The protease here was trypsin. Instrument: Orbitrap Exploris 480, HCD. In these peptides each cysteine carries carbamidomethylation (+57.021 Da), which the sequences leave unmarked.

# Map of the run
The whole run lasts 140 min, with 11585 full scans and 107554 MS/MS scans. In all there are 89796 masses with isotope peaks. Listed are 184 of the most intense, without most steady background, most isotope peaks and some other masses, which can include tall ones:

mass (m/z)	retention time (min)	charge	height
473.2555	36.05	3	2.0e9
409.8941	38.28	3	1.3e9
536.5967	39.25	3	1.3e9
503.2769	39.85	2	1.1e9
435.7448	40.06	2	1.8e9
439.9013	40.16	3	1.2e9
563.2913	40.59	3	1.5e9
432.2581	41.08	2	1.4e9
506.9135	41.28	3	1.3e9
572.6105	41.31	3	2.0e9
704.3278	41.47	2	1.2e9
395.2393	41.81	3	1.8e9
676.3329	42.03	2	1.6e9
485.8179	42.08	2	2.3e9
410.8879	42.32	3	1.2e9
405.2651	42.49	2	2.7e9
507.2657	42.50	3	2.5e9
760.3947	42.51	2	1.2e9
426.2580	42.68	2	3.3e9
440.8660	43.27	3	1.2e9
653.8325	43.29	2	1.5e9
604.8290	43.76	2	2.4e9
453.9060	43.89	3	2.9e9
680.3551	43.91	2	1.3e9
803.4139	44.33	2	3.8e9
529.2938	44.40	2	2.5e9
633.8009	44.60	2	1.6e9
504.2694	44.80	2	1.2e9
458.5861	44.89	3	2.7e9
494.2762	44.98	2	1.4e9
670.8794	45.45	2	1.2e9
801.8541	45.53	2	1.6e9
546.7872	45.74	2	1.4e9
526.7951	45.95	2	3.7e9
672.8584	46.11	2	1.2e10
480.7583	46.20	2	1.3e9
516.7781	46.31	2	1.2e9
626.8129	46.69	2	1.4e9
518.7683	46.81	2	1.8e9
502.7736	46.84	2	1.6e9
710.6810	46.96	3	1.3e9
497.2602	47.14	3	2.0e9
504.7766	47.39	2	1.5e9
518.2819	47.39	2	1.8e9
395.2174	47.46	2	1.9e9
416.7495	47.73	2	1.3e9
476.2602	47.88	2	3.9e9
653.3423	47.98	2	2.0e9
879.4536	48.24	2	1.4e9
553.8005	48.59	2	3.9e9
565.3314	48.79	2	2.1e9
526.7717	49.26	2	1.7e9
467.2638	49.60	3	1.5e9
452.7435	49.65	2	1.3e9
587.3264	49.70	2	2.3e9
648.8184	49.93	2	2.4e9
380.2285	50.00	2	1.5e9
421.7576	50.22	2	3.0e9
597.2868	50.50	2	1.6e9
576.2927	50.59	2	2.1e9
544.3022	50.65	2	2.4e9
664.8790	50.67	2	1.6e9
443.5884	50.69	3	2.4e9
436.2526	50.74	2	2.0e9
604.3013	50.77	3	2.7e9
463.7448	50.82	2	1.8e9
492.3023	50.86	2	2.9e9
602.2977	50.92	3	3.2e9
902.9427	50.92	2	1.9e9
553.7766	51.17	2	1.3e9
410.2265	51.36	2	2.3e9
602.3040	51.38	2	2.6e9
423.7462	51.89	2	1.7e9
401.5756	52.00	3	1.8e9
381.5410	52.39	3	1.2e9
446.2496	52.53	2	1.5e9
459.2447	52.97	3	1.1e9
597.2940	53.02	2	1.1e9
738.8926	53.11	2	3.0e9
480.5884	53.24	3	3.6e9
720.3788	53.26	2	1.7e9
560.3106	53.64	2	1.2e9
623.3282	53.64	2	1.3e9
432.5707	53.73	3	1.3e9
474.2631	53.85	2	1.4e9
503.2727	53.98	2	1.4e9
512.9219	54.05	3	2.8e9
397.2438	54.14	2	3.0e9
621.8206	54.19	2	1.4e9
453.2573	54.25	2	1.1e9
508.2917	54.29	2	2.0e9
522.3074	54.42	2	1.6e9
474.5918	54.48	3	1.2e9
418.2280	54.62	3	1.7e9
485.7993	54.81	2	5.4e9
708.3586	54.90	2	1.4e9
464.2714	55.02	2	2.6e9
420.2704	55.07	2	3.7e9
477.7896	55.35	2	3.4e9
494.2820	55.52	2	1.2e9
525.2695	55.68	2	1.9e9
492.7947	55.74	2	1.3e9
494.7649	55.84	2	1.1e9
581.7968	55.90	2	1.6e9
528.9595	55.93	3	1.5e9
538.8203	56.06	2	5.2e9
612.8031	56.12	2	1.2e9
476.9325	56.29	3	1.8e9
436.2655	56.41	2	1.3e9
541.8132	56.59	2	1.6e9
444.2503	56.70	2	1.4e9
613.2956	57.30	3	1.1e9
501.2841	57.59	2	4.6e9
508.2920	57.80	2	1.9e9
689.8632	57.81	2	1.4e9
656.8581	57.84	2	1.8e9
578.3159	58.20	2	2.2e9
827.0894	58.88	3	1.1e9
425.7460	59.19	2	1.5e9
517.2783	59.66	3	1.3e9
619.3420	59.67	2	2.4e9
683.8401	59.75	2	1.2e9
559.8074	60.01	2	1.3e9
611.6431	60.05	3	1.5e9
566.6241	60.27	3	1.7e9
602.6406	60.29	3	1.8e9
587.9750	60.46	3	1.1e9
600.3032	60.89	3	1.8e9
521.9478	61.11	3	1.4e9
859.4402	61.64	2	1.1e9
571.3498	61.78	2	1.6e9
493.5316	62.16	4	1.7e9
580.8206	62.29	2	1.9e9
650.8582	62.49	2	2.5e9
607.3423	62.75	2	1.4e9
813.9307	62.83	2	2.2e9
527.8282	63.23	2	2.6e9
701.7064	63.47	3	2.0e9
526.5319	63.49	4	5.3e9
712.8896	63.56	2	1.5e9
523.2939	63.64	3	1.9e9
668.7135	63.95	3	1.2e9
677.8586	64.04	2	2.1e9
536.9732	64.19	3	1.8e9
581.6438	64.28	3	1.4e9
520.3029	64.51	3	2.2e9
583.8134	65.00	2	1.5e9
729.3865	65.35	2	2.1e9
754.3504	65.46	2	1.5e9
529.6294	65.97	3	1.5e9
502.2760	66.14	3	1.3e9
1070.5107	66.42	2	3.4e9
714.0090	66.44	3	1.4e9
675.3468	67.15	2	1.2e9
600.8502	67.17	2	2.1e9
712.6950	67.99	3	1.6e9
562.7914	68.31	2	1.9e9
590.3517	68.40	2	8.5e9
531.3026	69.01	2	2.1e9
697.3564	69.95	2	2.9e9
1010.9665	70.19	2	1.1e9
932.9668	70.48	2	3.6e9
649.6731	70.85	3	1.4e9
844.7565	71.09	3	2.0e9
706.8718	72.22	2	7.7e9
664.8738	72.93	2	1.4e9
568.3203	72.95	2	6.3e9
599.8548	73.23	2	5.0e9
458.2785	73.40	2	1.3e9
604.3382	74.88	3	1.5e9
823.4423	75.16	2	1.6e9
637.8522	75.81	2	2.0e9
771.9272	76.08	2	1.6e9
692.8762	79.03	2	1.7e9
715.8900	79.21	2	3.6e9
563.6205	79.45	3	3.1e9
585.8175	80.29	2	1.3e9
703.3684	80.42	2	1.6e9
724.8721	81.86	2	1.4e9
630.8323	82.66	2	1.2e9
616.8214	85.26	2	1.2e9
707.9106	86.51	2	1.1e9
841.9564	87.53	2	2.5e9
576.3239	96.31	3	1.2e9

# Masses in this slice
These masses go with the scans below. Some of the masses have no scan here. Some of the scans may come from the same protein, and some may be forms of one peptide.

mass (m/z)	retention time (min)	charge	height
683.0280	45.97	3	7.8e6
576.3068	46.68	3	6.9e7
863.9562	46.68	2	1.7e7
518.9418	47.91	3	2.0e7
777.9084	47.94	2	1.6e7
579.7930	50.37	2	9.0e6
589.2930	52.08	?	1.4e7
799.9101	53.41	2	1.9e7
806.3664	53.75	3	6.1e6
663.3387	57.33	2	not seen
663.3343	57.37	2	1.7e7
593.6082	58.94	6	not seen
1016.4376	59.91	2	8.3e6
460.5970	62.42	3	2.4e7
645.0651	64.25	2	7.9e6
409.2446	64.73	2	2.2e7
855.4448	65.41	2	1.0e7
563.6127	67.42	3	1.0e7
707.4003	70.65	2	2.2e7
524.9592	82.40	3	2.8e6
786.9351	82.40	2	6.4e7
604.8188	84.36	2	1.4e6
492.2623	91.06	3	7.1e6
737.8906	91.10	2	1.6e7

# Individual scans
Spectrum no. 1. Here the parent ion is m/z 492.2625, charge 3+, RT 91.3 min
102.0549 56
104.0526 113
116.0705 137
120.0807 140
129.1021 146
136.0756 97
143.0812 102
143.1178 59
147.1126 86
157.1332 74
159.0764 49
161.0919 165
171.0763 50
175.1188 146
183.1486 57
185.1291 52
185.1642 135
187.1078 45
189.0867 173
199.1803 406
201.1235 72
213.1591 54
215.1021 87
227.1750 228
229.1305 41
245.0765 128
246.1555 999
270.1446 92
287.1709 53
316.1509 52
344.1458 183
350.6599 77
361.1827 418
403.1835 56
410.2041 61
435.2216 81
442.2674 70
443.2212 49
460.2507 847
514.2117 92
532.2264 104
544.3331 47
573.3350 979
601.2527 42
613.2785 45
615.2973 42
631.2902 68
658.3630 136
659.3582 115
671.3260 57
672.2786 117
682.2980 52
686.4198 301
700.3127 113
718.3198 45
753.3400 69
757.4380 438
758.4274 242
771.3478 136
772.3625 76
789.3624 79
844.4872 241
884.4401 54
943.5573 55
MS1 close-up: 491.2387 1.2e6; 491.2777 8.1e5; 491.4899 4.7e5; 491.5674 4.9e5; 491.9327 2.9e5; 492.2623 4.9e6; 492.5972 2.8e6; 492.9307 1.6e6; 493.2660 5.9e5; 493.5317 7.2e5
Putative peptide: STVDEVSALLVDAR, secure, 99%
Protein: HlyD family efflux transporter periplasmic adaptor subunit (DWZ95_03455, A0A415NEZ4, Bacteroides intestinalis)
Peak labels: {"175.12": "y1", "246.16": "y2", "361.18": "y3", "460.25": "y4", "573.34": "y5", "287.17": "y5^2", "686.42": "y6", "844.49": "y8", "943.56": "y9", "189.09": "b2", "403.18": "b4", "532.23": "b5", "631.29": "b6", "718.32": "b7", "789.36": "b8", "229.13": "y2-NH3", "443.22": "y4-NH3", "171.08": "b2-H2O", "270.14": "b3-H2O", "514.21": "b5-H2O", "613.28": "b6-H2O", "700.31": "b7-H2O", "771.35": "b8-H2O", "884.44": "b9-H2O", "161.09": "a2", "157.13": "internal AL-CO", "159.08": "internal SA", "185.13": "internal AL", "185.16": "internal LV-CO", "187.11": "internal VS", "199.18": "internal LL-CO", "201.12": "internal TV", "213.16": "internal LV", "215.10": "internal VD", "227.18": "internal LL", "245.08": "internal DE", "316.15": "internal TVD", "344.15": "internal VDE", "102.05": "imm(E)"}

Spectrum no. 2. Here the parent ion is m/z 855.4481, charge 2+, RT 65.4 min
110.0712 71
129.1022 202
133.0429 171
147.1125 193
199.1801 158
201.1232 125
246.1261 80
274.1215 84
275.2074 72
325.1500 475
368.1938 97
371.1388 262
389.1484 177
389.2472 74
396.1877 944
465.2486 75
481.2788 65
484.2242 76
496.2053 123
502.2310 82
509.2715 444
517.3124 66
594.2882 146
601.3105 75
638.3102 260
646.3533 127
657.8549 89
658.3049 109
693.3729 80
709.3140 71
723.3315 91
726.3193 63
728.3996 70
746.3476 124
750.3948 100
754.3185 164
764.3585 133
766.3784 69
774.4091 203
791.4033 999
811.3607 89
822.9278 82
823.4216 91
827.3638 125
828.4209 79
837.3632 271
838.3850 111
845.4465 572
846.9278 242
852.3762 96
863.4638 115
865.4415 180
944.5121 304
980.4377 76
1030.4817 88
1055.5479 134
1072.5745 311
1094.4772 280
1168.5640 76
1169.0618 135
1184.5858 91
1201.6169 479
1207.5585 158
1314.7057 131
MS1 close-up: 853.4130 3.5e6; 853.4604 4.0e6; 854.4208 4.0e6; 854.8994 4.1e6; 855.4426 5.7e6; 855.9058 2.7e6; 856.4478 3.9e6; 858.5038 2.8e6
Putative peptide: [Gln->pyro-Glu]-QVNALEQVAQEQNKK, secure, 99%
Protein: HlyD family efflux transporter periplasmic adaptor subunit (DWZ95_03455, A0A415NEZ4, Bacteroides intestinalis)
Peak labels: {"147.11": "y1", "275.21": "y2", "389.25": "y3", "517.31": "y4", "646.35": "y5", "774.41": "y6", "845.45": "y7", "944.51": "y8", "1072.57": "y9", "1201.62": "y10", "601.31": "y10^2", "1314.71": "y11", "657.85": "y11^2", "693.37": "y12^2", "750.39": "y13^2", "325.15": "b3", "396.19": "b4", "509.27": "b5", "638.31": "b6", "766.38": "b7", "865.44": "b8", "129.10": "y1-H2O", "828.42": "y7-NH3", "1055.55": "y9-NH3", "1184.59": "y10-NH3", "368.19": "a4", "481.28": "a5", "846.93": "precursor-NH3^2"}
Another precursor seems to contribute: EVCLLNQENIM[Oxidation]DSK, charge 2, m/z 854.90; its peaks: b3 389.15, y4 496.21, b4 502.23, y6 723.33, y7 852.38, y8 980.44, y9 1094.48, y10 1207.56

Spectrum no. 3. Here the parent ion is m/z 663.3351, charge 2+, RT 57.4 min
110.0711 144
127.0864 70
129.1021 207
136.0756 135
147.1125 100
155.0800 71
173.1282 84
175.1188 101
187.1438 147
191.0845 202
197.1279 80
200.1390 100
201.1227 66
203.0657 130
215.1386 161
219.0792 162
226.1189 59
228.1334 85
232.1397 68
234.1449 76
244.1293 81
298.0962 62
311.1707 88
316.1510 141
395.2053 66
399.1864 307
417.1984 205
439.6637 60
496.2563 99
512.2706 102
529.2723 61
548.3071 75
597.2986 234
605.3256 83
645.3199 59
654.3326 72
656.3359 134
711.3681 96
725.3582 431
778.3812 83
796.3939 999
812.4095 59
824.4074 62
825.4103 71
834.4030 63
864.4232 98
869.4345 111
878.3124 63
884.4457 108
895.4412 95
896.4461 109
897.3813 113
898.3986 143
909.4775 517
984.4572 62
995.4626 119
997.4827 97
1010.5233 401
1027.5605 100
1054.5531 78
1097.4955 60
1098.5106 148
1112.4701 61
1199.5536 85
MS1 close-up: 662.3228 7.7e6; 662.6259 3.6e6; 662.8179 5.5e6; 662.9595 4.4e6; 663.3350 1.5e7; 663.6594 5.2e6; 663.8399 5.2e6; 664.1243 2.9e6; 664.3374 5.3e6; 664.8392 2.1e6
Putative peptide: SDLTLAQTTYGR, secure, 99%
Protein: HlyD family efflux transporter periplasmic adaptor subunit (DWZ95_03455, A0A415NEZ4, Bacteroides intestinalis)
Peak labels: {"175.12": "y1", "232.14": "y2", "395.21": "y3", "496.26": "y4", "597.30": "y5", "725.36": "y6", "796.39": "y7", "909.48": "y8", "1010.52": "y9", "203.07": "b2", "316.15": "b3", "417.20": "b4", "778.38": "y7-H2O", "399.19": "b4-H2O", "512.27": "b5-H2O", "711.37": "b7-H2O", "812.41": "b8-H2O", "654.33": "precursor-H2O^2", "187.14": "internal LT-CO", "197.13": "internal LT-H2O", "215.14": "internal LT", "136.08": "imm(Y)"}
Another precursor seems to contribute: M[Oxidation]ATIDKLTNDGTYSNLSK, charge 3, m/z 663.32; its peaks: y1 147.11, b2 219.08, y2 234.14, y5 548.31, y8 869.43, y9 984.46, y10 1098.51, y11 1199.55

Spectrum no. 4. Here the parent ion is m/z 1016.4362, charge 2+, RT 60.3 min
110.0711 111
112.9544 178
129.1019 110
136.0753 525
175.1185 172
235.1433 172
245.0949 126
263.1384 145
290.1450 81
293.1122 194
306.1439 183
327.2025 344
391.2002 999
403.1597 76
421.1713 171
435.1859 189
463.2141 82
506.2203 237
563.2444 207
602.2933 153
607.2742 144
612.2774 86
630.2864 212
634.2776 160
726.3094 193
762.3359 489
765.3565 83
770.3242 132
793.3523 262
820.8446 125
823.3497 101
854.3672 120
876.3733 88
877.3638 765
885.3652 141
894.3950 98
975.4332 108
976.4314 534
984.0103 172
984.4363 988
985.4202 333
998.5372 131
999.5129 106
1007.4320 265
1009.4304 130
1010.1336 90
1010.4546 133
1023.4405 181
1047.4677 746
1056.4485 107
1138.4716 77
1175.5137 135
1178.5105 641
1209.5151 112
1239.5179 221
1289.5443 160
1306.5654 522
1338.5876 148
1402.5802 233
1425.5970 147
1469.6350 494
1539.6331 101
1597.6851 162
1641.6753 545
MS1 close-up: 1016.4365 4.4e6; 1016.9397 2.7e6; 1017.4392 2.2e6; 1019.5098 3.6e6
Putative peptide: AAYEQYQMAVDGAQSEDR, secure, 99%
Protein: HlyD family efflux transporter periplasmic adaptor subunit (DWZ95_03455, A0A415NEZ4, Bacteroides intestinalis)
Peak labels: {"175.12": "y1", "290.15": "y2", "506.22": "y4", "634.28": "y5", "762.34": "y7", "877.36": "y8", "976.43": "y9", "1047.47": "y10", "1178.51": "y11", "1306.57": "y12", "1469.64": "y13", "1597.69": "y14", "306.14": "b3", "435.19": "b4", "563.24": "b5", "726.31": "b6", "854.37": "b7", "1056.45": "b9", "1289.54": "y12-NH3", "1007.43": "precursor-H2O^2", "293.11": "internal YE", "403.16": "internal YEQ-H2O", "421.17": "internal YEQ", "136.08": "imm(Y)"}

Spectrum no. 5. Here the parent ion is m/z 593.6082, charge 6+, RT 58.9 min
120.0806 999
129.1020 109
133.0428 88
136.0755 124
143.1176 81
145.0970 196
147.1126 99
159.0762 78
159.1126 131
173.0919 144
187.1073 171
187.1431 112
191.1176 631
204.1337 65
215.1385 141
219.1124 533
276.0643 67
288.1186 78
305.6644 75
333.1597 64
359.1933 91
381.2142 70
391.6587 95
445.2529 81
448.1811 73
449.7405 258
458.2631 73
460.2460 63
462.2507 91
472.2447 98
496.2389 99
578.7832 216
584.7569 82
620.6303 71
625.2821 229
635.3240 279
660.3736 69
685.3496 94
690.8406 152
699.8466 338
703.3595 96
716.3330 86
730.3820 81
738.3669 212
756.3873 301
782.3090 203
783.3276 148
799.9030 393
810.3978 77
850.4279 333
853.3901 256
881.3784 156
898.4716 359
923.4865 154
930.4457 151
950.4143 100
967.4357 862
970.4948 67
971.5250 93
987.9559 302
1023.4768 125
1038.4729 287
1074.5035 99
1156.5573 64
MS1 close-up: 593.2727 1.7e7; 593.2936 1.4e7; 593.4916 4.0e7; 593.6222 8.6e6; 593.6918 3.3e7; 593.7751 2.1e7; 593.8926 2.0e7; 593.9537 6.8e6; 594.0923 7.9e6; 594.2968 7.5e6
Putative peptide: unidentified
Seems to contain ions of: FANDLEDYAK, charge 2, m/z 593.27; its peaks: y1 147.11, b2 219.11, y3 381.21, b4 448.18, y4 496.24, y5 625.28, y6 738.37, y7 853.39, y8 967.44, y9 1038.47

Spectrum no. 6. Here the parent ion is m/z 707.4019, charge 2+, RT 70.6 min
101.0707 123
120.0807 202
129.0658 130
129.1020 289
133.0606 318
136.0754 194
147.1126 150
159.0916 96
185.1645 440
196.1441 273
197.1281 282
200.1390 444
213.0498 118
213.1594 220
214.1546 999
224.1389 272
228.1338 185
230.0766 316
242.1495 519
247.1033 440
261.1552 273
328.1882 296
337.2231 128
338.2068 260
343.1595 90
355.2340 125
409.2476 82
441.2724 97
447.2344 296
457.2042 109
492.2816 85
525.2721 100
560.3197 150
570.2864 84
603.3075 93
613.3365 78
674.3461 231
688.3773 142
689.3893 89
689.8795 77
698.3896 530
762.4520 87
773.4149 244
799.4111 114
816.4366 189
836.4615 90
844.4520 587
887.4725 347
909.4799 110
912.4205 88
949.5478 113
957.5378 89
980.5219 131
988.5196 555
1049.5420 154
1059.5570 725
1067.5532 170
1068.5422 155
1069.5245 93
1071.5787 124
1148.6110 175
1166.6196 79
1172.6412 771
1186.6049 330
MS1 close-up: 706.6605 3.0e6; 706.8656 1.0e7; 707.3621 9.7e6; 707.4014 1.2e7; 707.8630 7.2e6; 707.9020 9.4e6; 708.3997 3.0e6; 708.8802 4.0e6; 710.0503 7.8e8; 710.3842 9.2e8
Putative peptide: QIIATAQQLWNK, probable, 90%
Protein: HlyD family efflux transporter periplasmic adaptor subunit (DWZ95_03455, A0A415NEZ4, Bacteroides intestinalis)
Peak labels: {"147.11": "y1", "261.16": "y2", "447.23": "y3", "560.32": "y4", "688.38": "y5", "816.44": "y6", "887.47": "y7", "988.52": "y8", "1059.56": "y9", "1172.64": "y10", "242.15": "b2", "355.23": "b3", "129.10": "y1-H2O", "799.41": "y6-NH3", "224.14": "b2-H2O", "337.22": "b3-H2O", "338.21": "b3-NH3", "409.25": "b4-NH3", "836.46": "b8-H2O", "949.55": "b9-H2O", "101.07": "a1", "214.15": "a2", "698.39": "precursor-H2O^2", "159.09": "imm(W)"}
Another precursor seems to contribute: VLDLIAHM[Oxidation]ASVNN, charge 2, m/z 706.86; its peaks: y1 133.06, b2 213.16, y2 247.10, b3 328.19, b4 441.27, b7 762.45, b8 909.48, b9 980.52, b10 1067.55, b11 1166.62

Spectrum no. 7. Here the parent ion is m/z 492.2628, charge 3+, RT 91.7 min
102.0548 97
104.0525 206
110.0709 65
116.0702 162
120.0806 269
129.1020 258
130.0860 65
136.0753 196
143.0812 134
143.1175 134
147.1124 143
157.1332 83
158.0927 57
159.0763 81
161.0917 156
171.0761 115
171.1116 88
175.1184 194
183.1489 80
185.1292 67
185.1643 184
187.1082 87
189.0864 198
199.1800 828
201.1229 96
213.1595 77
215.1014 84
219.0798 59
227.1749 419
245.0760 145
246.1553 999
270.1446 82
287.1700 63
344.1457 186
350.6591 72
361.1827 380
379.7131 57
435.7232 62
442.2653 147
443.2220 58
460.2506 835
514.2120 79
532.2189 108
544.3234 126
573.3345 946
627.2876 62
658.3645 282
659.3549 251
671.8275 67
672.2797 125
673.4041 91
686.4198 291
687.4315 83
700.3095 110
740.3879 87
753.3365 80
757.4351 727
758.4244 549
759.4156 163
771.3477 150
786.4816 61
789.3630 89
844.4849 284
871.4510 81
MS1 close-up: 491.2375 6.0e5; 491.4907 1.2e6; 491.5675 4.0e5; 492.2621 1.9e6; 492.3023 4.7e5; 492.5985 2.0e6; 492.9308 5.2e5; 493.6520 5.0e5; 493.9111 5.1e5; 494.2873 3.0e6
Same precursor as scan 1 and at about the same time. Shared peaks include that scan's y1, y2, y3, y4, y5, y5^2, y6 and y8.
Putative peptide: STVDEVSALLVDAR, secure, 99%
Protein: HlyD family efflux transporter periplasmic adaptor subunit (DWZ95_03455, A0A415NEZ4, Bacteroides intestinalis)
Peak labels: {"175.12": "y1", "246.16": "y2", "361.18": "y3", "460.25": "y4", "573.33": "y5", "287.17": "y5^2", "686.42": "y6", "844.48": "y8", "189.09": "b2", "532.22": "b5", "789.36": "b8", "158.09": "y1-NH3", "443.22": "y4-NH3", "171.08": "b2-H2O", "270.14": "b3-H2O", "514.21": "b5-H2O", "700.31": "b7-H2O", "771.35": "b8-H2O", "161.09": "a2", "157.13": "internal AL-CO", "159.08": "internal SA", "185.13": "internal AL", "185.16": "internal LV-CO", "187.11": "internal VS", "199.18": "internal LL-CO", "201.12": "internal TV", "213.16": "internal LV", "215.10": "internal VD", "227.17": "internal LL", "245.08": "internal DE", "344.15": "internal VDE", "102.05": "imm(E)"}

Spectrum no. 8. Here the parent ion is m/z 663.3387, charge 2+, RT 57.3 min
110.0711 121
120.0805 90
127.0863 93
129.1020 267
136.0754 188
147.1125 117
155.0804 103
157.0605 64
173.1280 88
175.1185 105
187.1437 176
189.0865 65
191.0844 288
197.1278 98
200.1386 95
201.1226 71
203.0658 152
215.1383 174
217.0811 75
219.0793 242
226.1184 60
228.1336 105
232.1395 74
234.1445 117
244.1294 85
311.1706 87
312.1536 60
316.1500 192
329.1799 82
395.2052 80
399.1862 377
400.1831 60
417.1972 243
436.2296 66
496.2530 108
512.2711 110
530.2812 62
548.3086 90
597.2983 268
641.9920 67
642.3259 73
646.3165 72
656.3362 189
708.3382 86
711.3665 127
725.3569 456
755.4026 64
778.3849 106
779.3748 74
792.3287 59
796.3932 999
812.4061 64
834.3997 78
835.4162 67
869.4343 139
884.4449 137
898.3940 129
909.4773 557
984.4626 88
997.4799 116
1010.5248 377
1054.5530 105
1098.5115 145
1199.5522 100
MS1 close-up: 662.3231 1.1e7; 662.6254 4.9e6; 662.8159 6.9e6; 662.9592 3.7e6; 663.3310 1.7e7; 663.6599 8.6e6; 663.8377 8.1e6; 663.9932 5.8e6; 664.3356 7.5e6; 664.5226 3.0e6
The same precursor as scan 3 and at about the same time. The peaks in common include scan 3's y2, y3, y4, y5, y6, y7, y8 and y9.
Putative peptide: SDLTLAQTTYGR, secure, 99%
Protein: HlyD family efflux transporter periplasmic adaptor subunit (DWZ95_03455, A0A415NEZ4, Bacteroides intestinalis)
Peak labels: {"175.12": "y1", "232.14": "y2", "395.21": "y3", "496.25": "y4", "597.30": "y5", "725.36": "y6", "796.39": "y7", "909.48": "y8", "1010.52": "y9", "203.07": "b2", "316.15": "b3", "417.20": "b4", "530.28": "b5", "778.38": "y7-H2O", "399.19": "b4-H2O", "512.27": "b5-H2O", "711.37": "b7-H2O", "812.41": "b8-H2O", "187.14": "internal LT-CO", "197.13": "internal LT-H2O", "215.14": "internal LT", "136.08": "imm(Y)"}
Another precursor seems to contribute: M[Oxidation]ATIDKLTNDGTYSNLSK, charge 3, m/z 663.32; its peaks: y1 147.11, b2 219.08, y2 234.14, y8 869.43, y9 984.46, y10 1098.51, y11 1199.55

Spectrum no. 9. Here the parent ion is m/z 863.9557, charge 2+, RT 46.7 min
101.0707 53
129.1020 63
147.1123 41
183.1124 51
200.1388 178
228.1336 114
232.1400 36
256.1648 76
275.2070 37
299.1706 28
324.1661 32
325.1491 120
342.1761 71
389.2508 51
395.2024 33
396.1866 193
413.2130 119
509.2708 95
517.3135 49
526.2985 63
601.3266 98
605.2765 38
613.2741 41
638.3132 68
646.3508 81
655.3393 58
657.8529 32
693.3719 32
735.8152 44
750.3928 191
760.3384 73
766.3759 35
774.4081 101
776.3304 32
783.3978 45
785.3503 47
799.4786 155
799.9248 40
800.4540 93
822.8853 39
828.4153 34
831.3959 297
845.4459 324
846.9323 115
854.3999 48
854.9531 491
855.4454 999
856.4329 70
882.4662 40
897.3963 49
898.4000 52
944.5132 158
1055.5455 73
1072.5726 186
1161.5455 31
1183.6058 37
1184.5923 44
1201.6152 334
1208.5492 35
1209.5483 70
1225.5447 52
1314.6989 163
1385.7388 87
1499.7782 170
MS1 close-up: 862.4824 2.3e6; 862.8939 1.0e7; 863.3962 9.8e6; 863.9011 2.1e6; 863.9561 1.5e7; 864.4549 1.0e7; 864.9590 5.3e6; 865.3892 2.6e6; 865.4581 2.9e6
Against scan 2, the neutral mass is about 17.02 Da heavier. The peaks in common include scan 2's y7, y8, y9, y10, y11, y11^2, y12^2 and y13^2. Shifted by that mass: that scan's b4 to 413.21, b5 to 526.30, b6 to 655.34, b7 to 783.40, b8 to 882.47.
Putative peptide: QVNALEQVAQEQNKK, secure, 99%
Protein: HlyD family efflux transporter periplasmic adaptor subunit (DWZ95_03455, A0A415NEZ4, Bacteroides intestinalis)
Peak labels: {"147.11": "y1", "275.21": "y2", "389.25": "y3", "517.31": "y4", "646.35": "y5", "774.41": "y6", "845.45": "y7", "944.51": "y8", "1072.57": "y9", "1201.62": "y10", "1314.70": "y11", "657.85": "y11^2", "1385.74": "y12", "693.37": "y12^2", "1499.78": "y13", "750.39": "y13^2", "799.92": "y14^2", "228.13": "b2", "342.18": "b3", "413.21": "b4", "526.30": "b5", "655.34": "b6", "783.40": "b7", "882.47": "b8", "129.10": "y1-H2O", "828.42": "y7-NH3", "1055.55": "y9-NH3", "1183.61": "y10-H2O", "1184.59": "y10-NH3", "324.17": "b3-H2O", "325.15": "b3-NH3", "395.20": "b4-H2O", "396.19": "b4-NH3", "509.27": "b5-NH3", "638.31": "b6-NH3", "766.38": "b7-NH3", "101.07": "a1", "200.14": "a2", "854.95": "precursor-H2O^2", "855.45": "precursor-NH3^2", "299.17": "internal NAL"}
Another precursor seems to contribute: GVVM[Oxidation]NPVDHPMGGGEGR, charge 2, m/z 862.89; its peaks: y2 232.14, b3 256.16, y8 760.34, y9 897.40, y12 1208.55

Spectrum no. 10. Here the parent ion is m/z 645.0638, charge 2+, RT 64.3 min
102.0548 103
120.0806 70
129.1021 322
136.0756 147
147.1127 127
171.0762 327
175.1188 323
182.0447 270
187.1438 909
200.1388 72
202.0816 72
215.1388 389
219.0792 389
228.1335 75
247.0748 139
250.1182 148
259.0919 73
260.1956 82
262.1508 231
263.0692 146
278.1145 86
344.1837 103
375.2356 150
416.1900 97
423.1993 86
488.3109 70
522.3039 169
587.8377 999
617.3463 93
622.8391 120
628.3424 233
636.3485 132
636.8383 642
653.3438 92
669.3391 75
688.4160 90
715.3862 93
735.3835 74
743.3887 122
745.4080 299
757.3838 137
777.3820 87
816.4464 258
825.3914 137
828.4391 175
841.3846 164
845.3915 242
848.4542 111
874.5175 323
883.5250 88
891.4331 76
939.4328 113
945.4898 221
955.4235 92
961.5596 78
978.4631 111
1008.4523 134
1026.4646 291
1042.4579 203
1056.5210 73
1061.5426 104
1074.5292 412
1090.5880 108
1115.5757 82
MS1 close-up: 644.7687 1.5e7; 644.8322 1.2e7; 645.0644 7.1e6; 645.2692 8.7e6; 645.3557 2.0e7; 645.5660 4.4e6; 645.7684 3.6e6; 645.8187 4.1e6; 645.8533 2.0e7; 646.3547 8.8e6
Putative peptide: no peptide assigned
Seems to contain ions of: TLEEAGAEVELK, charge 2, m/z 644.83; its peaks: y1 147.11, b2 215.14, y2 260.20, b3 344.18, y4 488.31, y5 617.35, y7 745.41, y8 816.45, y9 945.49, y10 1074.53

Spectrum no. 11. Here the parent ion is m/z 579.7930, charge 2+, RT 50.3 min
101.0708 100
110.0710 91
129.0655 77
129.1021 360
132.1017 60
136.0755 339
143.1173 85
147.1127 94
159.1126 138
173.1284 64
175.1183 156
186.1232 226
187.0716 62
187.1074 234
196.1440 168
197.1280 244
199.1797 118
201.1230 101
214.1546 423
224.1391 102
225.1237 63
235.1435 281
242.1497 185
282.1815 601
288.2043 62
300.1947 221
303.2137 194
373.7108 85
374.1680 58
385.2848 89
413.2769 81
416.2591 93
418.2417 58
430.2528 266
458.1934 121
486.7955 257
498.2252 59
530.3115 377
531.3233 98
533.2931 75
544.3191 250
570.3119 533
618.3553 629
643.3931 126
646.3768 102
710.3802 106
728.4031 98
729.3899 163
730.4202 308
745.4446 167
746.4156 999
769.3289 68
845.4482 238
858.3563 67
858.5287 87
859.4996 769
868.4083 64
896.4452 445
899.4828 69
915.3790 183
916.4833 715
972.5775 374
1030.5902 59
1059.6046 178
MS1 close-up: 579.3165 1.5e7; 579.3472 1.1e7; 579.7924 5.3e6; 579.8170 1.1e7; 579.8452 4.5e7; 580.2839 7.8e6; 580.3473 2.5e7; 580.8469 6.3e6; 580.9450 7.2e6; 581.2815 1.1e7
Putative peptide: VYGETIYGTR, probable, 90%
Protein: alpha-L-fucosidase (EAJ06_07865, A0A3E4KPY9, Bacteroides intestinalis)
Peak labels: {"175.12": "y1", "710.38": "y6", "896.45": "y8", "235.14": "a2", "136.08": "imm(Y)"}
Another precursor seems to contribute: VSIIQSIDRK, charge 2, m/z 579.84; its peaks: y1 147.11, b2 187.11, y2 303.21, b4 413.28, y3 418.24, y4 531.32, y5 618.36, y6 746.42, y7 859.50, y8 972.58

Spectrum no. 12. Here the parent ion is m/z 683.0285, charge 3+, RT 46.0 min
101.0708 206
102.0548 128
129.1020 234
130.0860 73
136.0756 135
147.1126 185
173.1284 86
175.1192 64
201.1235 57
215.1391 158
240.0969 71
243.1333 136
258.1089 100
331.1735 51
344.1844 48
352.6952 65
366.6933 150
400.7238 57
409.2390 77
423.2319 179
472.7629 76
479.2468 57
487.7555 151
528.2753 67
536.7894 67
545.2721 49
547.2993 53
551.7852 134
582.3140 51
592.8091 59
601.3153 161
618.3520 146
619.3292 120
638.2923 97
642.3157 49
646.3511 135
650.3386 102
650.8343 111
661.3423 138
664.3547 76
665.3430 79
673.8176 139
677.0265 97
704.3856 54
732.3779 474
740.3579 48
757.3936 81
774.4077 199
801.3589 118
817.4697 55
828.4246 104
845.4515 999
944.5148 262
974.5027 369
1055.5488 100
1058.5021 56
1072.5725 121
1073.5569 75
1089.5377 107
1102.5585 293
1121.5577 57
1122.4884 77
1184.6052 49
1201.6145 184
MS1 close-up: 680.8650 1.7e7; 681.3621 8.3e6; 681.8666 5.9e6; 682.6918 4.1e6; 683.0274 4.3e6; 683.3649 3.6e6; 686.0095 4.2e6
Putative peptide: YRQVNALEQVAQEQNKK via the M+1 peak, secure, 99%
Protein: HlyD family efflux transporter periplasmic adaptor subunit (DWZ95_03455, A0A415NEZ4, Bacteroides intestinalis)
Peak labels: {"147.11": "y1", "646.35": "y5", "774.41": "y6", "944.51": "y8", "472.76": "y8^2", "1072.57": "y9", "536.79": "y9^2", "547.30": "b4", "661.34": "b5", "331.17": "b5^2", "732.38": "b6", "366.69": "b6^2", "423.23": "b7^2", "974.50": "b8", "487.76": "b8^2", "1102.56": "b9", "551.79": "b9^2", "601.32": "b10^2", "129.10": "y1-H2O", "130.09": "y1-NH3", "1055.55": "y9-NH3", "528.28": "y9-NH3^2", "479.25": "b8-NH3^2", "1184.61": "b10-NH3", "592.81": "b10-NH3^2", "704.39": "a6", "215.14": "internal LE-CO", "240.10": "internal EQ-H2O", "243.13": "internal LE", "258.11": "internal EQ", "101.07": "imm(Q)", "102.05": "imm(E)", "136.08": "imm(Y)"}

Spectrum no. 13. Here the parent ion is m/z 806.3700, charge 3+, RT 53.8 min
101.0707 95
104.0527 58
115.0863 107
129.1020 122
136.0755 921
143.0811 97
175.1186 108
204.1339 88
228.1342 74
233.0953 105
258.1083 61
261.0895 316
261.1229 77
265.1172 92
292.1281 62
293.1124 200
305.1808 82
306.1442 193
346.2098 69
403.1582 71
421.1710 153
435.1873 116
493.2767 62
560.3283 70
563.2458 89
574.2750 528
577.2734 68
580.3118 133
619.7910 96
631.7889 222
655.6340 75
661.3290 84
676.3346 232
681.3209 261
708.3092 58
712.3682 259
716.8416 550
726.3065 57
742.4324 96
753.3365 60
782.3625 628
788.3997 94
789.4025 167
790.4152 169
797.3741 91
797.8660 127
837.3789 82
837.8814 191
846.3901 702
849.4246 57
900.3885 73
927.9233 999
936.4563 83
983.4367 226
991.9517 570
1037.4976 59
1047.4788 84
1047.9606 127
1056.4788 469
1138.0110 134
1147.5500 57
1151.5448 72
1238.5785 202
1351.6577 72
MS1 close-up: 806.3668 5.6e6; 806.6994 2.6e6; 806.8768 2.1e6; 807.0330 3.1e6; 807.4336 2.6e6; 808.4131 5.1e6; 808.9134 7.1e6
Compared with scan 4, the neutral mass is about 385.23 Da heavier. Shared peaks include that scan's b3, b4, b5, b6 and y1. Shifted by that mass: scan 4's y7 to 1147.55 (y11 here).
Putative peptide: AAYEQYQMAVDGAQSEDRASAR, probable, 90%
Protein: HlyD family efflux transporter periplasmic adaptor subunit (DWZ95_03455, A0A415NEZ4, Bacteroides intestinalis)
Peak labels: {"175.12": "y1", "560.33": "y5", "1147.55": "y11", "574.28": "y11^2", "631.79": "y12^2", "681.32": "y13^2", "716.84": "y14^2", "782.36": "y15^2", "846.39": "y16^2", "927.92": "y17^2", "991.95": "y18^2", "1056.48": "y19^2", "1138.01": "y20^2", "143.08": "b2", "306.14": "b3", "435.19": "b4", "563.25": "b5", "726.31": "b6", "837.38": "y16-H2O^2", "837.88": "y16-NH3^2", "983.44": "y18-NH3^2", "1047.96": "y19-NH3^2", "115.09": "a2", "258.11": "internal EQ", "265.12": "internal YE-CO", "292.13": "internal QY", "293.11": "internal YE", "403.16": "internal YEQ-H2O", "421.17": "internal YEQ", "101.07": "imm(Q)", "104.05": "imm(M)", "136.08": "imm(Y)"}

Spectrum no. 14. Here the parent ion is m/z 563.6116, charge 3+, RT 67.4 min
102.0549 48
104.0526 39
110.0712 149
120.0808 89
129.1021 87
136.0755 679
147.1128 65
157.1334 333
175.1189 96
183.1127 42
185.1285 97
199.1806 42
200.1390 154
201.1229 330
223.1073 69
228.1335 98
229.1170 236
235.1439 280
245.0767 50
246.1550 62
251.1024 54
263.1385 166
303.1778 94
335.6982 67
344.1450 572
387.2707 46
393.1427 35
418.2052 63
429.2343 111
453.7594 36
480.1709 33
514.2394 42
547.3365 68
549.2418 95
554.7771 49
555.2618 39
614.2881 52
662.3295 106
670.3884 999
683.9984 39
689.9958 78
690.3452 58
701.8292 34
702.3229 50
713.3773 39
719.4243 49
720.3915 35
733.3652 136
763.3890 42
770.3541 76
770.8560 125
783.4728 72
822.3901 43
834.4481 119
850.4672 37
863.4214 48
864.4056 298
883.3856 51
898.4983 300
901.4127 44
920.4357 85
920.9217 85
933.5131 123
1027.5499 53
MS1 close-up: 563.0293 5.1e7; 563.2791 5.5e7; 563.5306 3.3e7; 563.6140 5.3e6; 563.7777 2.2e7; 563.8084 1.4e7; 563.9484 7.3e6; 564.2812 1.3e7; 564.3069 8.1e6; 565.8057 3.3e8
Putative peptide: YSDYNIVDATPFKR, secure, 99%
Protein: alpha-L-fucosidase (EAJ06_07865, A0A3E4KPY9, Bacteroides intestinalis)
Peak labels: {"175.12": "y1", "547.34": "y4", "719.42": "y6", "834.45": "y7", "933.51": "y8", "763.39": "y13^2", "251.10": "b2", "223.11": "a2", "120.08": "imm(F)", "136.08": "imm(Y)"}
Another precursor seems to contribute: VEDIPADVLR, charge 2, m/z 563.81; its peaks: b2 229.12, b3 344.15, y3 387.27, y6 670.39, y7 783.47, y8 898.50, y9 1027.55

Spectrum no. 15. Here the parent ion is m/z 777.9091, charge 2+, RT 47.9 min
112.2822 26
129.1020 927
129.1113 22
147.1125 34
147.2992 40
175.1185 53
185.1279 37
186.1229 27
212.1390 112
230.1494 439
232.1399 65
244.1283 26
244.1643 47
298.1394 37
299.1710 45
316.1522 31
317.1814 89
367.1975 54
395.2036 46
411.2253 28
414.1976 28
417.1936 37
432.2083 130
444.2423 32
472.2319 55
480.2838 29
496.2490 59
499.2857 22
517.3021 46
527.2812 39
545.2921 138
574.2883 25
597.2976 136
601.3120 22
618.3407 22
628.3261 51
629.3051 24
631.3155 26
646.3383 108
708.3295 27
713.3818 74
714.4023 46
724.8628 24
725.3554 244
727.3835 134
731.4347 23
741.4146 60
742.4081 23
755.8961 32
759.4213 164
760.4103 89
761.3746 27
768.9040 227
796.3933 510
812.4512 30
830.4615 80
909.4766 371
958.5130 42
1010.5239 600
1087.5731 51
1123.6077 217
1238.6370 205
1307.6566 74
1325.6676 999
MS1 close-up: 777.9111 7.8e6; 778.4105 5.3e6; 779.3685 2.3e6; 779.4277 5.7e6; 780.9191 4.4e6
Compared with scan 8, this peptide measures about 229.14 Da heavier. The peaks in common include that scan's y2, y3, y4, y5, y6, y7, y8 and y9. Moved by the same mass: scan 8's b2 to 432.21 (b4 here), b3 to 545.29 (b5 here), b4 to 646.34 (b6 here), b5 to 759.42 (b7 here).
Putative peptide: TKSDLTLAQTTYGR, secure, 99%
Protein: HlyD family efflux transporter periplasmic adaptor subunit (DWZ95_03455, A0A415NEZ4, Bacteroides intestinalis)
Peak labels: {"175.12": "y1", "232.14": "y2", "395.20": "y3", "496.25": "y4", "597.30": "y5", "725.36": "y6", "796.39": "y7", "909.48": "y8", "1010.52": "y9", "1123.61": "y10", "1238.64": "y11", "1325.67": "y12", "727.38": "y13^2", "230.15": "b2", "317.18": "b3", "432.21": "b4", "545.29": "b5", "646.34": "b6", "759.42": "b7", "830.46": "b8", "958.51": "b9", "708.33": "y6-NH3", "1307.66": "y12-H2O", "212.14": "b2-H2O", "299.17": "b3-H2O", "414.20": "b4-H2O", "527.28": "b5-H2O", "628.33": "b6-H2O", "741.41": "b7-H2O", "812.45": "b8-H2O", "618.34": "a6", "768.90": "precursor-H2O^2", "185.13": "internal LA", "298.14": "internal SDL-H2O", "316.15": "internal SDL", "417.19": "internal SDLT", "444.24": "internal KSDL"}

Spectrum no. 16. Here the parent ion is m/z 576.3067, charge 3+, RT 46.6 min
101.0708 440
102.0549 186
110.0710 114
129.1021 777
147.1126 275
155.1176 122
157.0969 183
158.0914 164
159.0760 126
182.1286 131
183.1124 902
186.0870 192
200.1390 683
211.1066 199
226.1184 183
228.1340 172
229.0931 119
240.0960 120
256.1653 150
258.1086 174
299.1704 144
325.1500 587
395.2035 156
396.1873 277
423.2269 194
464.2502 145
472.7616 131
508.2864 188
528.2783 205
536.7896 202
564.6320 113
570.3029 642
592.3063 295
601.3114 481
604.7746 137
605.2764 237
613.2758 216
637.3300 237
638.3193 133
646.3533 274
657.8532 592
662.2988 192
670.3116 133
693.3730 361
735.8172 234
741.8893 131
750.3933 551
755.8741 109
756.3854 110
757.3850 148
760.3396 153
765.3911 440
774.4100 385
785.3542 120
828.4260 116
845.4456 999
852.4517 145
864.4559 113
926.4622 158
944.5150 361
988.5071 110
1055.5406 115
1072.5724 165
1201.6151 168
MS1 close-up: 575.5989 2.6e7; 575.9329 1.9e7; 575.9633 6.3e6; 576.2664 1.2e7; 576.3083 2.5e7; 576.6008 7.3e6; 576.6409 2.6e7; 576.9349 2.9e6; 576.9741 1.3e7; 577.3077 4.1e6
The same neutral mass as scan 9, in a different charge state and at about the same time. Recurring here: scan 9's y6, y7, y8, y9, y10, y11^2, y12^2 and y13^2.
Putative peptide: QVNALEQVAQEQNKK, secure, 99%
Protein: HlyD family efflux transporter periplasmic adaptor subunit (DWZ95_03455, A0A415NEZ4, Bacteroides intestinalis)
Peak labels: {"147.11": "y1", "646.35": "y5", "774.41": "y6", "845.45": "y7", "423.23": "y7^2", "944.52": "y8", "472.76": "y8^2", "1072.57": "y9", "536.79": "y9^2", "1201.62": "y10", "601.31": "y10^2", "657.85": "y11^2", "693.37": "y12^2", "750.39": "y13^2", "228.13": "b2", "129.10": "y1-H2O", "757.39": "y6-NH3", "828.43": "y7-NH3", "464.25": "y8-NH3^2", "1055.54": "y9-NH3", "528.28": "y9-NH3^2", "592.31": "y10-H2O^2", "211.11": "b2-NH3", "325.15": "b3-NH3", "395.20": "b4-H2O", "396.19": "b4-NH3", "508.29": "b5-H2O", "637.33": "b6-H2O", "638.32": "b6-NH3", "765.39": "b7-H2O", "864.46": "b8-H2O", "101.07": "a1", "200.14": "a2", "570.30": "precursor-H2O^3", "158.09": "internal NA-CO", "186.09": "internal NA", "240.10": "internal EQ-H2O", "258.11": "internal EQ", "299.17": "internal NAL", "102.05": "imm(E)"}

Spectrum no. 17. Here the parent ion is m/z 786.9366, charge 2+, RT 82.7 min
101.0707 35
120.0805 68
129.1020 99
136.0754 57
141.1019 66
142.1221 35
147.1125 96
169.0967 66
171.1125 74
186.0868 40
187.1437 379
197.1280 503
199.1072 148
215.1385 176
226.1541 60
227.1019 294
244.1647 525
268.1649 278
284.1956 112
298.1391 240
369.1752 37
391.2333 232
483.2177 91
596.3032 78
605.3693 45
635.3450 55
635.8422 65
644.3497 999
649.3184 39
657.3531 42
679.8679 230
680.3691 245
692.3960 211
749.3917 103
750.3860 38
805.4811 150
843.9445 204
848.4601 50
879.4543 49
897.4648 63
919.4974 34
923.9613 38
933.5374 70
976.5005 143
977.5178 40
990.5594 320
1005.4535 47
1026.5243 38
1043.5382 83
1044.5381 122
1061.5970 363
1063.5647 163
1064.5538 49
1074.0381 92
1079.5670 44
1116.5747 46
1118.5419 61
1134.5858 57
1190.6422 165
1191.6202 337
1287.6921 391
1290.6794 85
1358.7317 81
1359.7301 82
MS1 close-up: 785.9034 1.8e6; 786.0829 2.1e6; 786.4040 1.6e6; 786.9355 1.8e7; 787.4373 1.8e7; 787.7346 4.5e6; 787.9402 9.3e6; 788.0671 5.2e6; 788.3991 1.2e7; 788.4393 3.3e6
Putative peptide: LTAPEAGQISTIFPK, secure, 99%
Protein: HlyD family efflux transporter periplasmic adaptor subunit (DWZ95_03455, A0A415NEZ4, Bacteroides intestinalis)
Peak labels: {"147.11": "y1", "244.16": "y2", "391.23": "y3", "605.37": "y5", "692.40": "y6", "805.48": "y7", "933.54": "y8", "990.56": "y9", "1061.60": "y10", "1190.64": "y11", "1287.69": "y12", "644.35": "y12^2", "1358.73": "y13", "679.87": "y13^2", "215.14": "b2", "129.10": "y1-H2O", "226.15": "y2-H2O", "635.35": "y12-H2O^2", "635.84": "y12-NH3^2", "197.13": "b2-H2O", "268.16": "b3-H2O", "187.14": "a2", "141.10": "internal AP-CO", "169.10": "internal AP", "186.09": "internal GQ", "199.11": "internal PE-CO", "227.10": "internal PE", "298.14": "internal APE", "369.18": "internal APEA", "483.22": "internal PEAGQ", "596.30": "internal PEAGQI", "101.07": "imm(Q)", "120.08": "imm(F)", "680.37": "y13^2 iso1", "1359.73": "y13 iso1"}
Another precursor seems to contribute: VAIVGASGAVGQEFLR, charge 2, m/z 787.44; its peaks: b2 171.11, b3 284.20, y6 749.39, y7 848.46, y8 919.50, y11 1134.59, y13 1290.68

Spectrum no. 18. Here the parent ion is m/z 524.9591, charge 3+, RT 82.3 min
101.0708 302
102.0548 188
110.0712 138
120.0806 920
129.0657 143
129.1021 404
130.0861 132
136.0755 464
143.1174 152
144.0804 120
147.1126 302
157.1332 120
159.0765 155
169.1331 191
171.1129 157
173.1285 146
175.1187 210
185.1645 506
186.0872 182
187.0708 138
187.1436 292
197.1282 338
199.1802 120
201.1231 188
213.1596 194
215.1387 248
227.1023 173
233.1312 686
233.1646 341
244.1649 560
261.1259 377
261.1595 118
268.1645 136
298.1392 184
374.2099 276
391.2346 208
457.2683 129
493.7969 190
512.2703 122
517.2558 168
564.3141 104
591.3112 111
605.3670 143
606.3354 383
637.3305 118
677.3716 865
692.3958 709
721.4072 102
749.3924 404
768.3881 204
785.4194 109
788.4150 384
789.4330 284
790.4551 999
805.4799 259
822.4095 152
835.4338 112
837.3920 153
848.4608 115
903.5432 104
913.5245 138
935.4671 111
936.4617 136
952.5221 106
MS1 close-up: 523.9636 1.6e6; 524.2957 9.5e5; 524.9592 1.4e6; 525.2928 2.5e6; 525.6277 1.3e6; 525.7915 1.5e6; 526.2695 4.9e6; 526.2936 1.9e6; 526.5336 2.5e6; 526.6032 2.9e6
Same neutral mass as scan 17, in a different charge state and at about the same time. Shared peaks include that scan's b2, y1, y2, y3, y5, y6 and y7.
Putative peptide: LTAPEAGQISTIFPK, secure, 99%
Protein: HlyD family efflux transporter periplasmic adaptor subunit (DWZ95_03455, A0A415NEZ4, Bacteroides intestinalis)
Peak labels: {"147.11": "y1", "244.16": "y2", "391.23": "y3", "605.37": "y5", "692.40": "y6", "805.48": "y7", "215.14": "b2", "512.27": "b5", "768.39": "b8", "129.10": "y1-H2O", "130.09": "y1-NH3", "374.21": "y3-NH3", "197.13": "b2-H2O", "268.16": "b3-H2O", "187.14": "a2", "298.14": "internal APE", "101.07": "imm(Q)", "102.05": "imm(E)", "120.08": "imm(F)"}

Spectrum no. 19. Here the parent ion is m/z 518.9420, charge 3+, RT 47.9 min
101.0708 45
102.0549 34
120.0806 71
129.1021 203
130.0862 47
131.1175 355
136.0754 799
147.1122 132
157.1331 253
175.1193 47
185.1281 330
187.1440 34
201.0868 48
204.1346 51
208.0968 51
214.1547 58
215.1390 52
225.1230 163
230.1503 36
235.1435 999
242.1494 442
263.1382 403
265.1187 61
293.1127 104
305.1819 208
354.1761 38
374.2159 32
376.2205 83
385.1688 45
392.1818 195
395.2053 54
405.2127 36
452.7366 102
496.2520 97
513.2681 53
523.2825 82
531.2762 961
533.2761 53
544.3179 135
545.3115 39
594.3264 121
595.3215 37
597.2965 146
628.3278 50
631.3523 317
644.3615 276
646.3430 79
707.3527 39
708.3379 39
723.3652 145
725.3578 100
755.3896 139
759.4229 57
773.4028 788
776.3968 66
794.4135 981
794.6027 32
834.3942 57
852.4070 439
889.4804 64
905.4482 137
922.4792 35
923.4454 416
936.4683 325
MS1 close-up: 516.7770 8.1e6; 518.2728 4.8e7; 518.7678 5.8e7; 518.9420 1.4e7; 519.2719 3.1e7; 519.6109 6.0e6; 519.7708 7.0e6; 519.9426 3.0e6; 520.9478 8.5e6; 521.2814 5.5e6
Same neutral mass as scan 15, in a different charge state and at about the same time. Recurring here: that scan's b2, b6, b7, y1, y3, y4, y5 and y6.
Putative peptide: TKSDLTLAQTTYGR, probable, 90%
Protein: HlyD family efflux transporter periplasmic adaptor subunit (DWZ95_03455, A0A415NEZ4, Bacteroides intestinalis)
Peak labels: {"175.12": "y1", "395.21": "y3", "496.25": "y4", "597.30": "y5", "725.36": "y6", "230.15": "b2", "646.34": "b6", "759.42": "b7", "707.35": "y6-H2O", "708.34": "y6-NH3", "354.18": "y6-H2O^2", "208.10": "b4-NH3^2", "628.33": "b6-H2O", "513.27": "precursor-NH3^3", "101.07": "imm(Q)", "136.08": "imm(Y)"}
Another precursor seems to contribute: VYEIPEGTK, charge 2, m/z 518.27; its peaks: y1 147.11, b2 263.14, y3 305.18, b3 392.18, y5 531.28, y6 644.36, y7 773.40, y8 936.47

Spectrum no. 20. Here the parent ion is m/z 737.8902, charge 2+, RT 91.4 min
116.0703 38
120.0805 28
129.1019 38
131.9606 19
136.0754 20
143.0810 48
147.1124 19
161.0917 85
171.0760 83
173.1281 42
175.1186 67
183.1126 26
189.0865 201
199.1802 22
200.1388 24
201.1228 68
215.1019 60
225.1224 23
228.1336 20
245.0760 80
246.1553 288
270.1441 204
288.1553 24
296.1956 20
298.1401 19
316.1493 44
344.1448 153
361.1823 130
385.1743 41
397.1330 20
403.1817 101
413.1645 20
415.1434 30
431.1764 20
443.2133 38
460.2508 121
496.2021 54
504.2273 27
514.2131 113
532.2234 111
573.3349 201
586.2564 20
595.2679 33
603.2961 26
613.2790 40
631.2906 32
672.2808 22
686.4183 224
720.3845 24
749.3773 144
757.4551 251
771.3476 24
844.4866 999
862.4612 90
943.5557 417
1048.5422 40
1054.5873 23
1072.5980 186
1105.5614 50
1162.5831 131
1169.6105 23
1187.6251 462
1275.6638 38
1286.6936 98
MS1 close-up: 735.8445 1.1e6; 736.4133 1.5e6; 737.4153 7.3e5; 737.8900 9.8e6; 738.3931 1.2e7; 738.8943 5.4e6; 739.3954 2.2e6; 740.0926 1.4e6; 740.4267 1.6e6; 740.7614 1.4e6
Same neutral mass as scan 1, in a different charge state and at about the same time. The peaks in common include that scan's y1, y2, y3, y4, y5, y6, y8 and y9.
Putative peptide: STVDEVSALLVDAR, secure, 99%
Protein: HlyD family efflux transporter periplasmic adaptor subunit (DWZ95_03455, A0A415NEZ4, Bacteroides intestinalis)
Peak labels: {"175.12": "y1", "246.16": "y2", "361.18": "y3", "460.25": "y4", "573.33": "y5", "686.42": "y6", "757.46": "y7", "844.49": "y8", "943.56": "y9", "1072.60": "y10", "1187.63": "y11", "1286.69": "y12", "189.09": "b2", "288.16": "b3", "403.18": "b4", "532.22": "b5", "631.29": "b6", "1054.59": "y10-H2O", "1169.61": "y11-H2O", "171.08": "b2-H2O", "270.14": "b3-H2O", "385.17": "b4-H2O", "514.21": "b5-H2O", "613.28": "b6-H2O", "771.35": "b8-H2O", "161.09": "a2", "504.23": "a5", "603.30": "a6", "215.10": "internal VD", "245.08": "internal DE", "298.14": "internal TVD-H2O", "316.15": "internal TVD", "344.14": "internal VDE", "431.18": "internal DEVS", "443.21": "internal VDEV"}
Another precursor seems to contribute: VTIGGWIGESTTVR, charge 2, m/z 738.40; its peaks: b2 201.12, y7 749.38, y8 862.46, y9 1048.54, y10 1105.56, y11 1162.58, y12 1275.66

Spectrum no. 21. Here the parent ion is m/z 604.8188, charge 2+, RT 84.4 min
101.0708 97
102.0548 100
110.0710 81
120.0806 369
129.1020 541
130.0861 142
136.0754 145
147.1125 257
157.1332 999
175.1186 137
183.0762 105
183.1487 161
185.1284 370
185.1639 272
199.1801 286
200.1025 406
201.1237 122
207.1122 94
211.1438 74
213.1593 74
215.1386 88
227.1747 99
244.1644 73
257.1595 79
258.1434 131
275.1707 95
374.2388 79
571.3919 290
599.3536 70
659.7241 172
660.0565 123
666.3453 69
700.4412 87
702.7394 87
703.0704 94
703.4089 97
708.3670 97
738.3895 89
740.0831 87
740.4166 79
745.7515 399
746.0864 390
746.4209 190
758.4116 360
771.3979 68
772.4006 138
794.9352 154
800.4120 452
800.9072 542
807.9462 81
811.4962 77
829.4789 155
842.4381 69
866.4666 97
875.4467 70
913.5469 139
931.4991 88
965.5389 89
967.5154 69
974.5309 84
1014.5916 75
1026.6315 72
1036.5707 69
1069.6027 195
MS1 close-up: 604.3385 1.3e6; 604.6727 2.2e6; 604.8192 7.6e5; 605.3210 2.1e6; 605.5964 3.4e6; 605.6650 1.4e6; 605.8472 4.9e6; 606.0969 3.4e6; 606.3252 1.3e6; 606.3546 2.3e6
Putative peptide: FSAAEWVSAIK, probable, 90%
Protein: alpha-L-fucosidase (EAJ06_07865, A0A3E4KPY9, Bacteroides intestinalis)
Peak labels: {"147.11": "y1", "703.41": "y6", "974.53": "y9", "129.10": "y1-H2O", "130.09": "y1-NH3", "207.11": "a2", "102.05": "imm(E)", "120.08": "imm(F)"}

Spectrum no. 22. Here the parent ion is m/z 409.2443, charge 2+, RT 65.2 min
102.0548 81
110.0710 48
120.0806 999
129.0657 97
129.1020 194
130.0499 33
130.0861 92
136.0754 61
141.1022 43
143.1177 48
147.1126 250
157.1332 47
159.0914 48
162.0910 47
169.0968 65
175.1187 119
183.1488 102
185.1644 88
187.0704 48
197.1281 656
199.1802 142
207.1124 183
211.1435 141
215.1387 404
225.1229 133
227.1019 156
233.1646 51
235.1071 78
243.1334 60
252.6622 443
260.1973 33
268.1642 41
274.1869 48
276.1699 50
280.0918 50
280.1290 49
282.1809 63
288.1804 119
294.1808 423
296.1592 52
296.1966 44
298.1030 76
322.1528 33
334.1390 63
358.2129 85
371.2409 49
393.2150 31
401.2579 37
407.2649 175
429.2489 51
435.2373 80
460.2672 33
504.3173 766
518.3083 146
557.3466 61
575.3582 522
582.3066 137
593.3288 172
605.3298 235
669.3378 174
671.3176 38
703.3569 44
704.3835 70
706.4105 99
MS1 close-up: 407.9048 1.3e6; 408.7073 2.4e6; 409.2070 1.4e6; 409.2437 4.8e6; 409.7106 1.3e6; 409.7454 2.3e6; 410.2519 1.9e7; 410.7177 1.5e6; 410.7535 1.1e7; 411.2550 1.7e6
Putative peptide: no peptide assigned

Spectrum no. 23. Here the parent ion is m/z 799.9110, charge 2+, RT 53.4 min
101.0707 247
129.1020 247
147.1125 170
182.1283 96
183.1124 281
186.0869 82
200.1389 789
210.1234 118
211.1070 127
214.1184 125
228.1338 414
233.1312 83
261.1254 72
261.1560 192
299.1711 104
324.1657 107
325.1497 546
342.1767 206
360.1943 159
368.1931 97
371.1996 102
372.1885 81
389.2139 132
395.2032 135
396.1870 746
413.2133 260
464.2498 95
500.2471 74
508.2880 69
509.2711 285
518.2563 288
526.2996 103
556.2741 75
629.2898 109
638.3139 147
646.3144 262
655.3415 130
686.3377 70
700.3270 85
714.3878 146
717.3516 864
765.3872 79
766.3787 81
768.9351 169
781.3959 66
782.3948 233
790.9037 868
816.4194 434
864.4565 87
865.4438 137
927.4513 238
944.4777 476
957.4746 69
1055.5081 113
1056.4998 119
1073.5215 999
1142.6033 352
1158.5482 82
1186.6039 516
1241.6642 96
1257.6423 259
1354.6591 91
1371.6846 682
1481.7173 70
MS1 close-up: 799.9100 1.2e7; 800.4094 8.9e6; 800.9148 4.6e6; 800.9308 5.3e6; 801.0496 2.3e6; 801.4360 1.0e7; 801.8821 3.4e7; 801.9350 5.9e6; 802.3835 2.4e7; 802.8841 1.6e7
Relative to scan 9, this peptide measures about 128.09 Da lighter. Shared peaks include scan 9's b2, b3, b4, b5, b6 and y1. Shifted by that mass: that scan's y3 to 261.16 (y2 here), y4 to 389.21 (y3 here), y5 to 518.26 (y4 here), y6 to 646.31 (y5 here), y7 to 717.35 (y6 here).
Putative peptide: QVNALEQVAQEQNK, secure, 99%
Protein: HlyD family efflux transporter periplasmic adaptor subunit (DWZ95_03455, A0A415NEZ4, Bacteroides intestinalis)
Peak labels: {"147.11": "y1", "261.16": "y2", "389.21": "y3", "518.26": "y4", "646.31": "y5", "717.35": "y6", "816.42": "y7", "944.48": "y8", "1073.52": "y9", "1186.60": "y10", "1257.64": "y11", "1371.68": "y12", "228.13": "b2", "342.18": "b3", "413.21": "b4", "526.30": "b5", "655.34": "b6", "129.10": "y1-H2O", "372.19": "y3-NH3", "500.25": "y4-H2O", "629.29": "y5-NH3", "700.33": "y6-NH3", "927.45": "y8-NH3", "1055.51": "y9-H2O", "1056.50": "y9-NH3", "1354.66": "y12-NH3", "210.12": "b2-H2O", "211.11": "b2-NH3", "324.17": "b3-H2O", "325.15": "b3-NH3", "395.20": "b4-H2O", "396.19": "b4-NH3", "508.29": "b5-H2O", "509.27": "b5-NH3", "638.31": "b6-NH3", "765.39": "b7-H2O", "766.38": "b7-NH3", "864.46": "b8-H2O", "865.44": "b8-NH3", "101.07": "a1", "200.14": "a2", "790.90": "precursor-H2O^2", "186.09": "internal NA", "214.12": "internal VN", "299.17": "internal NAL"}

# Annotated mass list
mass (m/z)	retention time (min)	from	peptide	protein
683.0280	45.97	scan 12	YRQVNALEQVAQEQNKK via the M+1 peak	HlyD family efflux transporter periplasmic adaptor subunit (A0A415NEZ4)
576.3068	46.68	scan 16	QVNALEQVAQEQNKK	HlyD family efflux transporter periplasmic adaptor subunit (A0A415NEZ4)
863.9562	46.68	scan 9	QVNALEQVAQEQNKK	HlyD family efflux transporter periplasmic adaptor subunit (A0A415NEZ4)
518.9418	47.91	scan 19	TKSDLTLAQTTYGR	HlyD family efflux transporter periplasmic adaptor subunit (A0A415NEZ4)
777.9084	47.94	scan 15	TKSDLTLAQTTYGR	HlyD family efflux transporter periplasmic adaptor subunit (A0A415NEZ4)
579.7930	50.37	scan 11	VYGETIYGTR	alpha-L-fucosidase (A0A3E4KPY9)
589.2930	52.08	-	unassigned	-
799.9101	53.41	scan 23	QVNALEQVAQEQNK	HlyD family efflux transporter periplasmic adaptor subunit (A0A415NEZ4)
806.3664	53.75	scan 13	AAYEQYQMAVDGAQSEDRASAR	HlyD family efflux transporter periplasmic adaptor subunit (A0A415NEZ4)
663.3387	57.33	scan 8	SDLTLAQTTYGR	HlyD family efflux transporter periplasmic adaptor subunit (A0A415NEZ4)
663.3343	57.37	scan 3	SDLTLAQTTYGR	HlyD family efflux transporter periplasmic adaptor subunit (A0A415NEZ4)
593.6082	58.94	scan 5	unassigned	-
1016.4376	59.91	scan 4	AAYEQYQMAVDGAQSEDR	HlyD family efflux transporter periplasmic adaptor subunit (A0A415NEZ4)
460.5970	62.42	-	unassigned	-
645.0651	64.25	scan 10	unassigned	-
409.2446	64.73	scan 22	unassigned	-
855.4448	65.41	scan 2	[Gln->pyro-Glu]-QVNALEQVAQEQNKK	HlyD family efflux transporter periplasmic adaptor subunit (A0A415NEZ4)
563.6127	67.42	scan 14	YSDYNIVDATPFKR	alpha-L-fucosidase (A0A3E4KPY9)
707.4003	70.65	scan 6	QIIATAQQLWNK	HlyD family efflux transporter periplasmic adaptor subunit (A0A415NEZ4)
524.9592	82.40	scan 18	LTAPEAGQISTIFPK	HlyD family efflux transporter periplasmic adaptor subunit (A0A415NEZ4)
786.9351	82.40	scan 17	LTAPEAGQISTIFPK	HlyD family efflux transporter periplasmic adaptor subunit (A0A415NEZ4)
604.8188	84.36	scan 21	FSAAEWVSAIK	alpha-L-fucosidase (A0A3E4KPY9)
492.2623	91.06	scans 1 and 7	STVDEVSALLVDAR	HlyD family efflux transporter periplasmic adaptor subunit (A0A415NEZ4)
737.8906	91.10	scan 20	STVDEVSALLVDAR	HlyD family efflux transporter periplasmic adaptor subunit (A0A415NEZ4)

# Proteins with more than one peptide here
- Scans 1, 2, 3, 4, 6, 7, 8, 9, 12, 13, 15, 16, 17, 18, 19, 20 and 23: 10 peptides of HlyD family efflux transporter periplasmic adaptor subunit (DWZ95_03455, A0A415NEZ4, Bacteroides intestinalis). These scans cover residues 85-101, 109-134, 165-186 and 194-222 of its 329 residues.
- Scans 11, 14 and 21: 3 peptides of alpha-L-fucosidase (EAJ06_07865, A0A3E4KPY9, Bacteroides intestinalis). These scans cover residues 83-93, 117-130 and 344-353 of its 436 residues.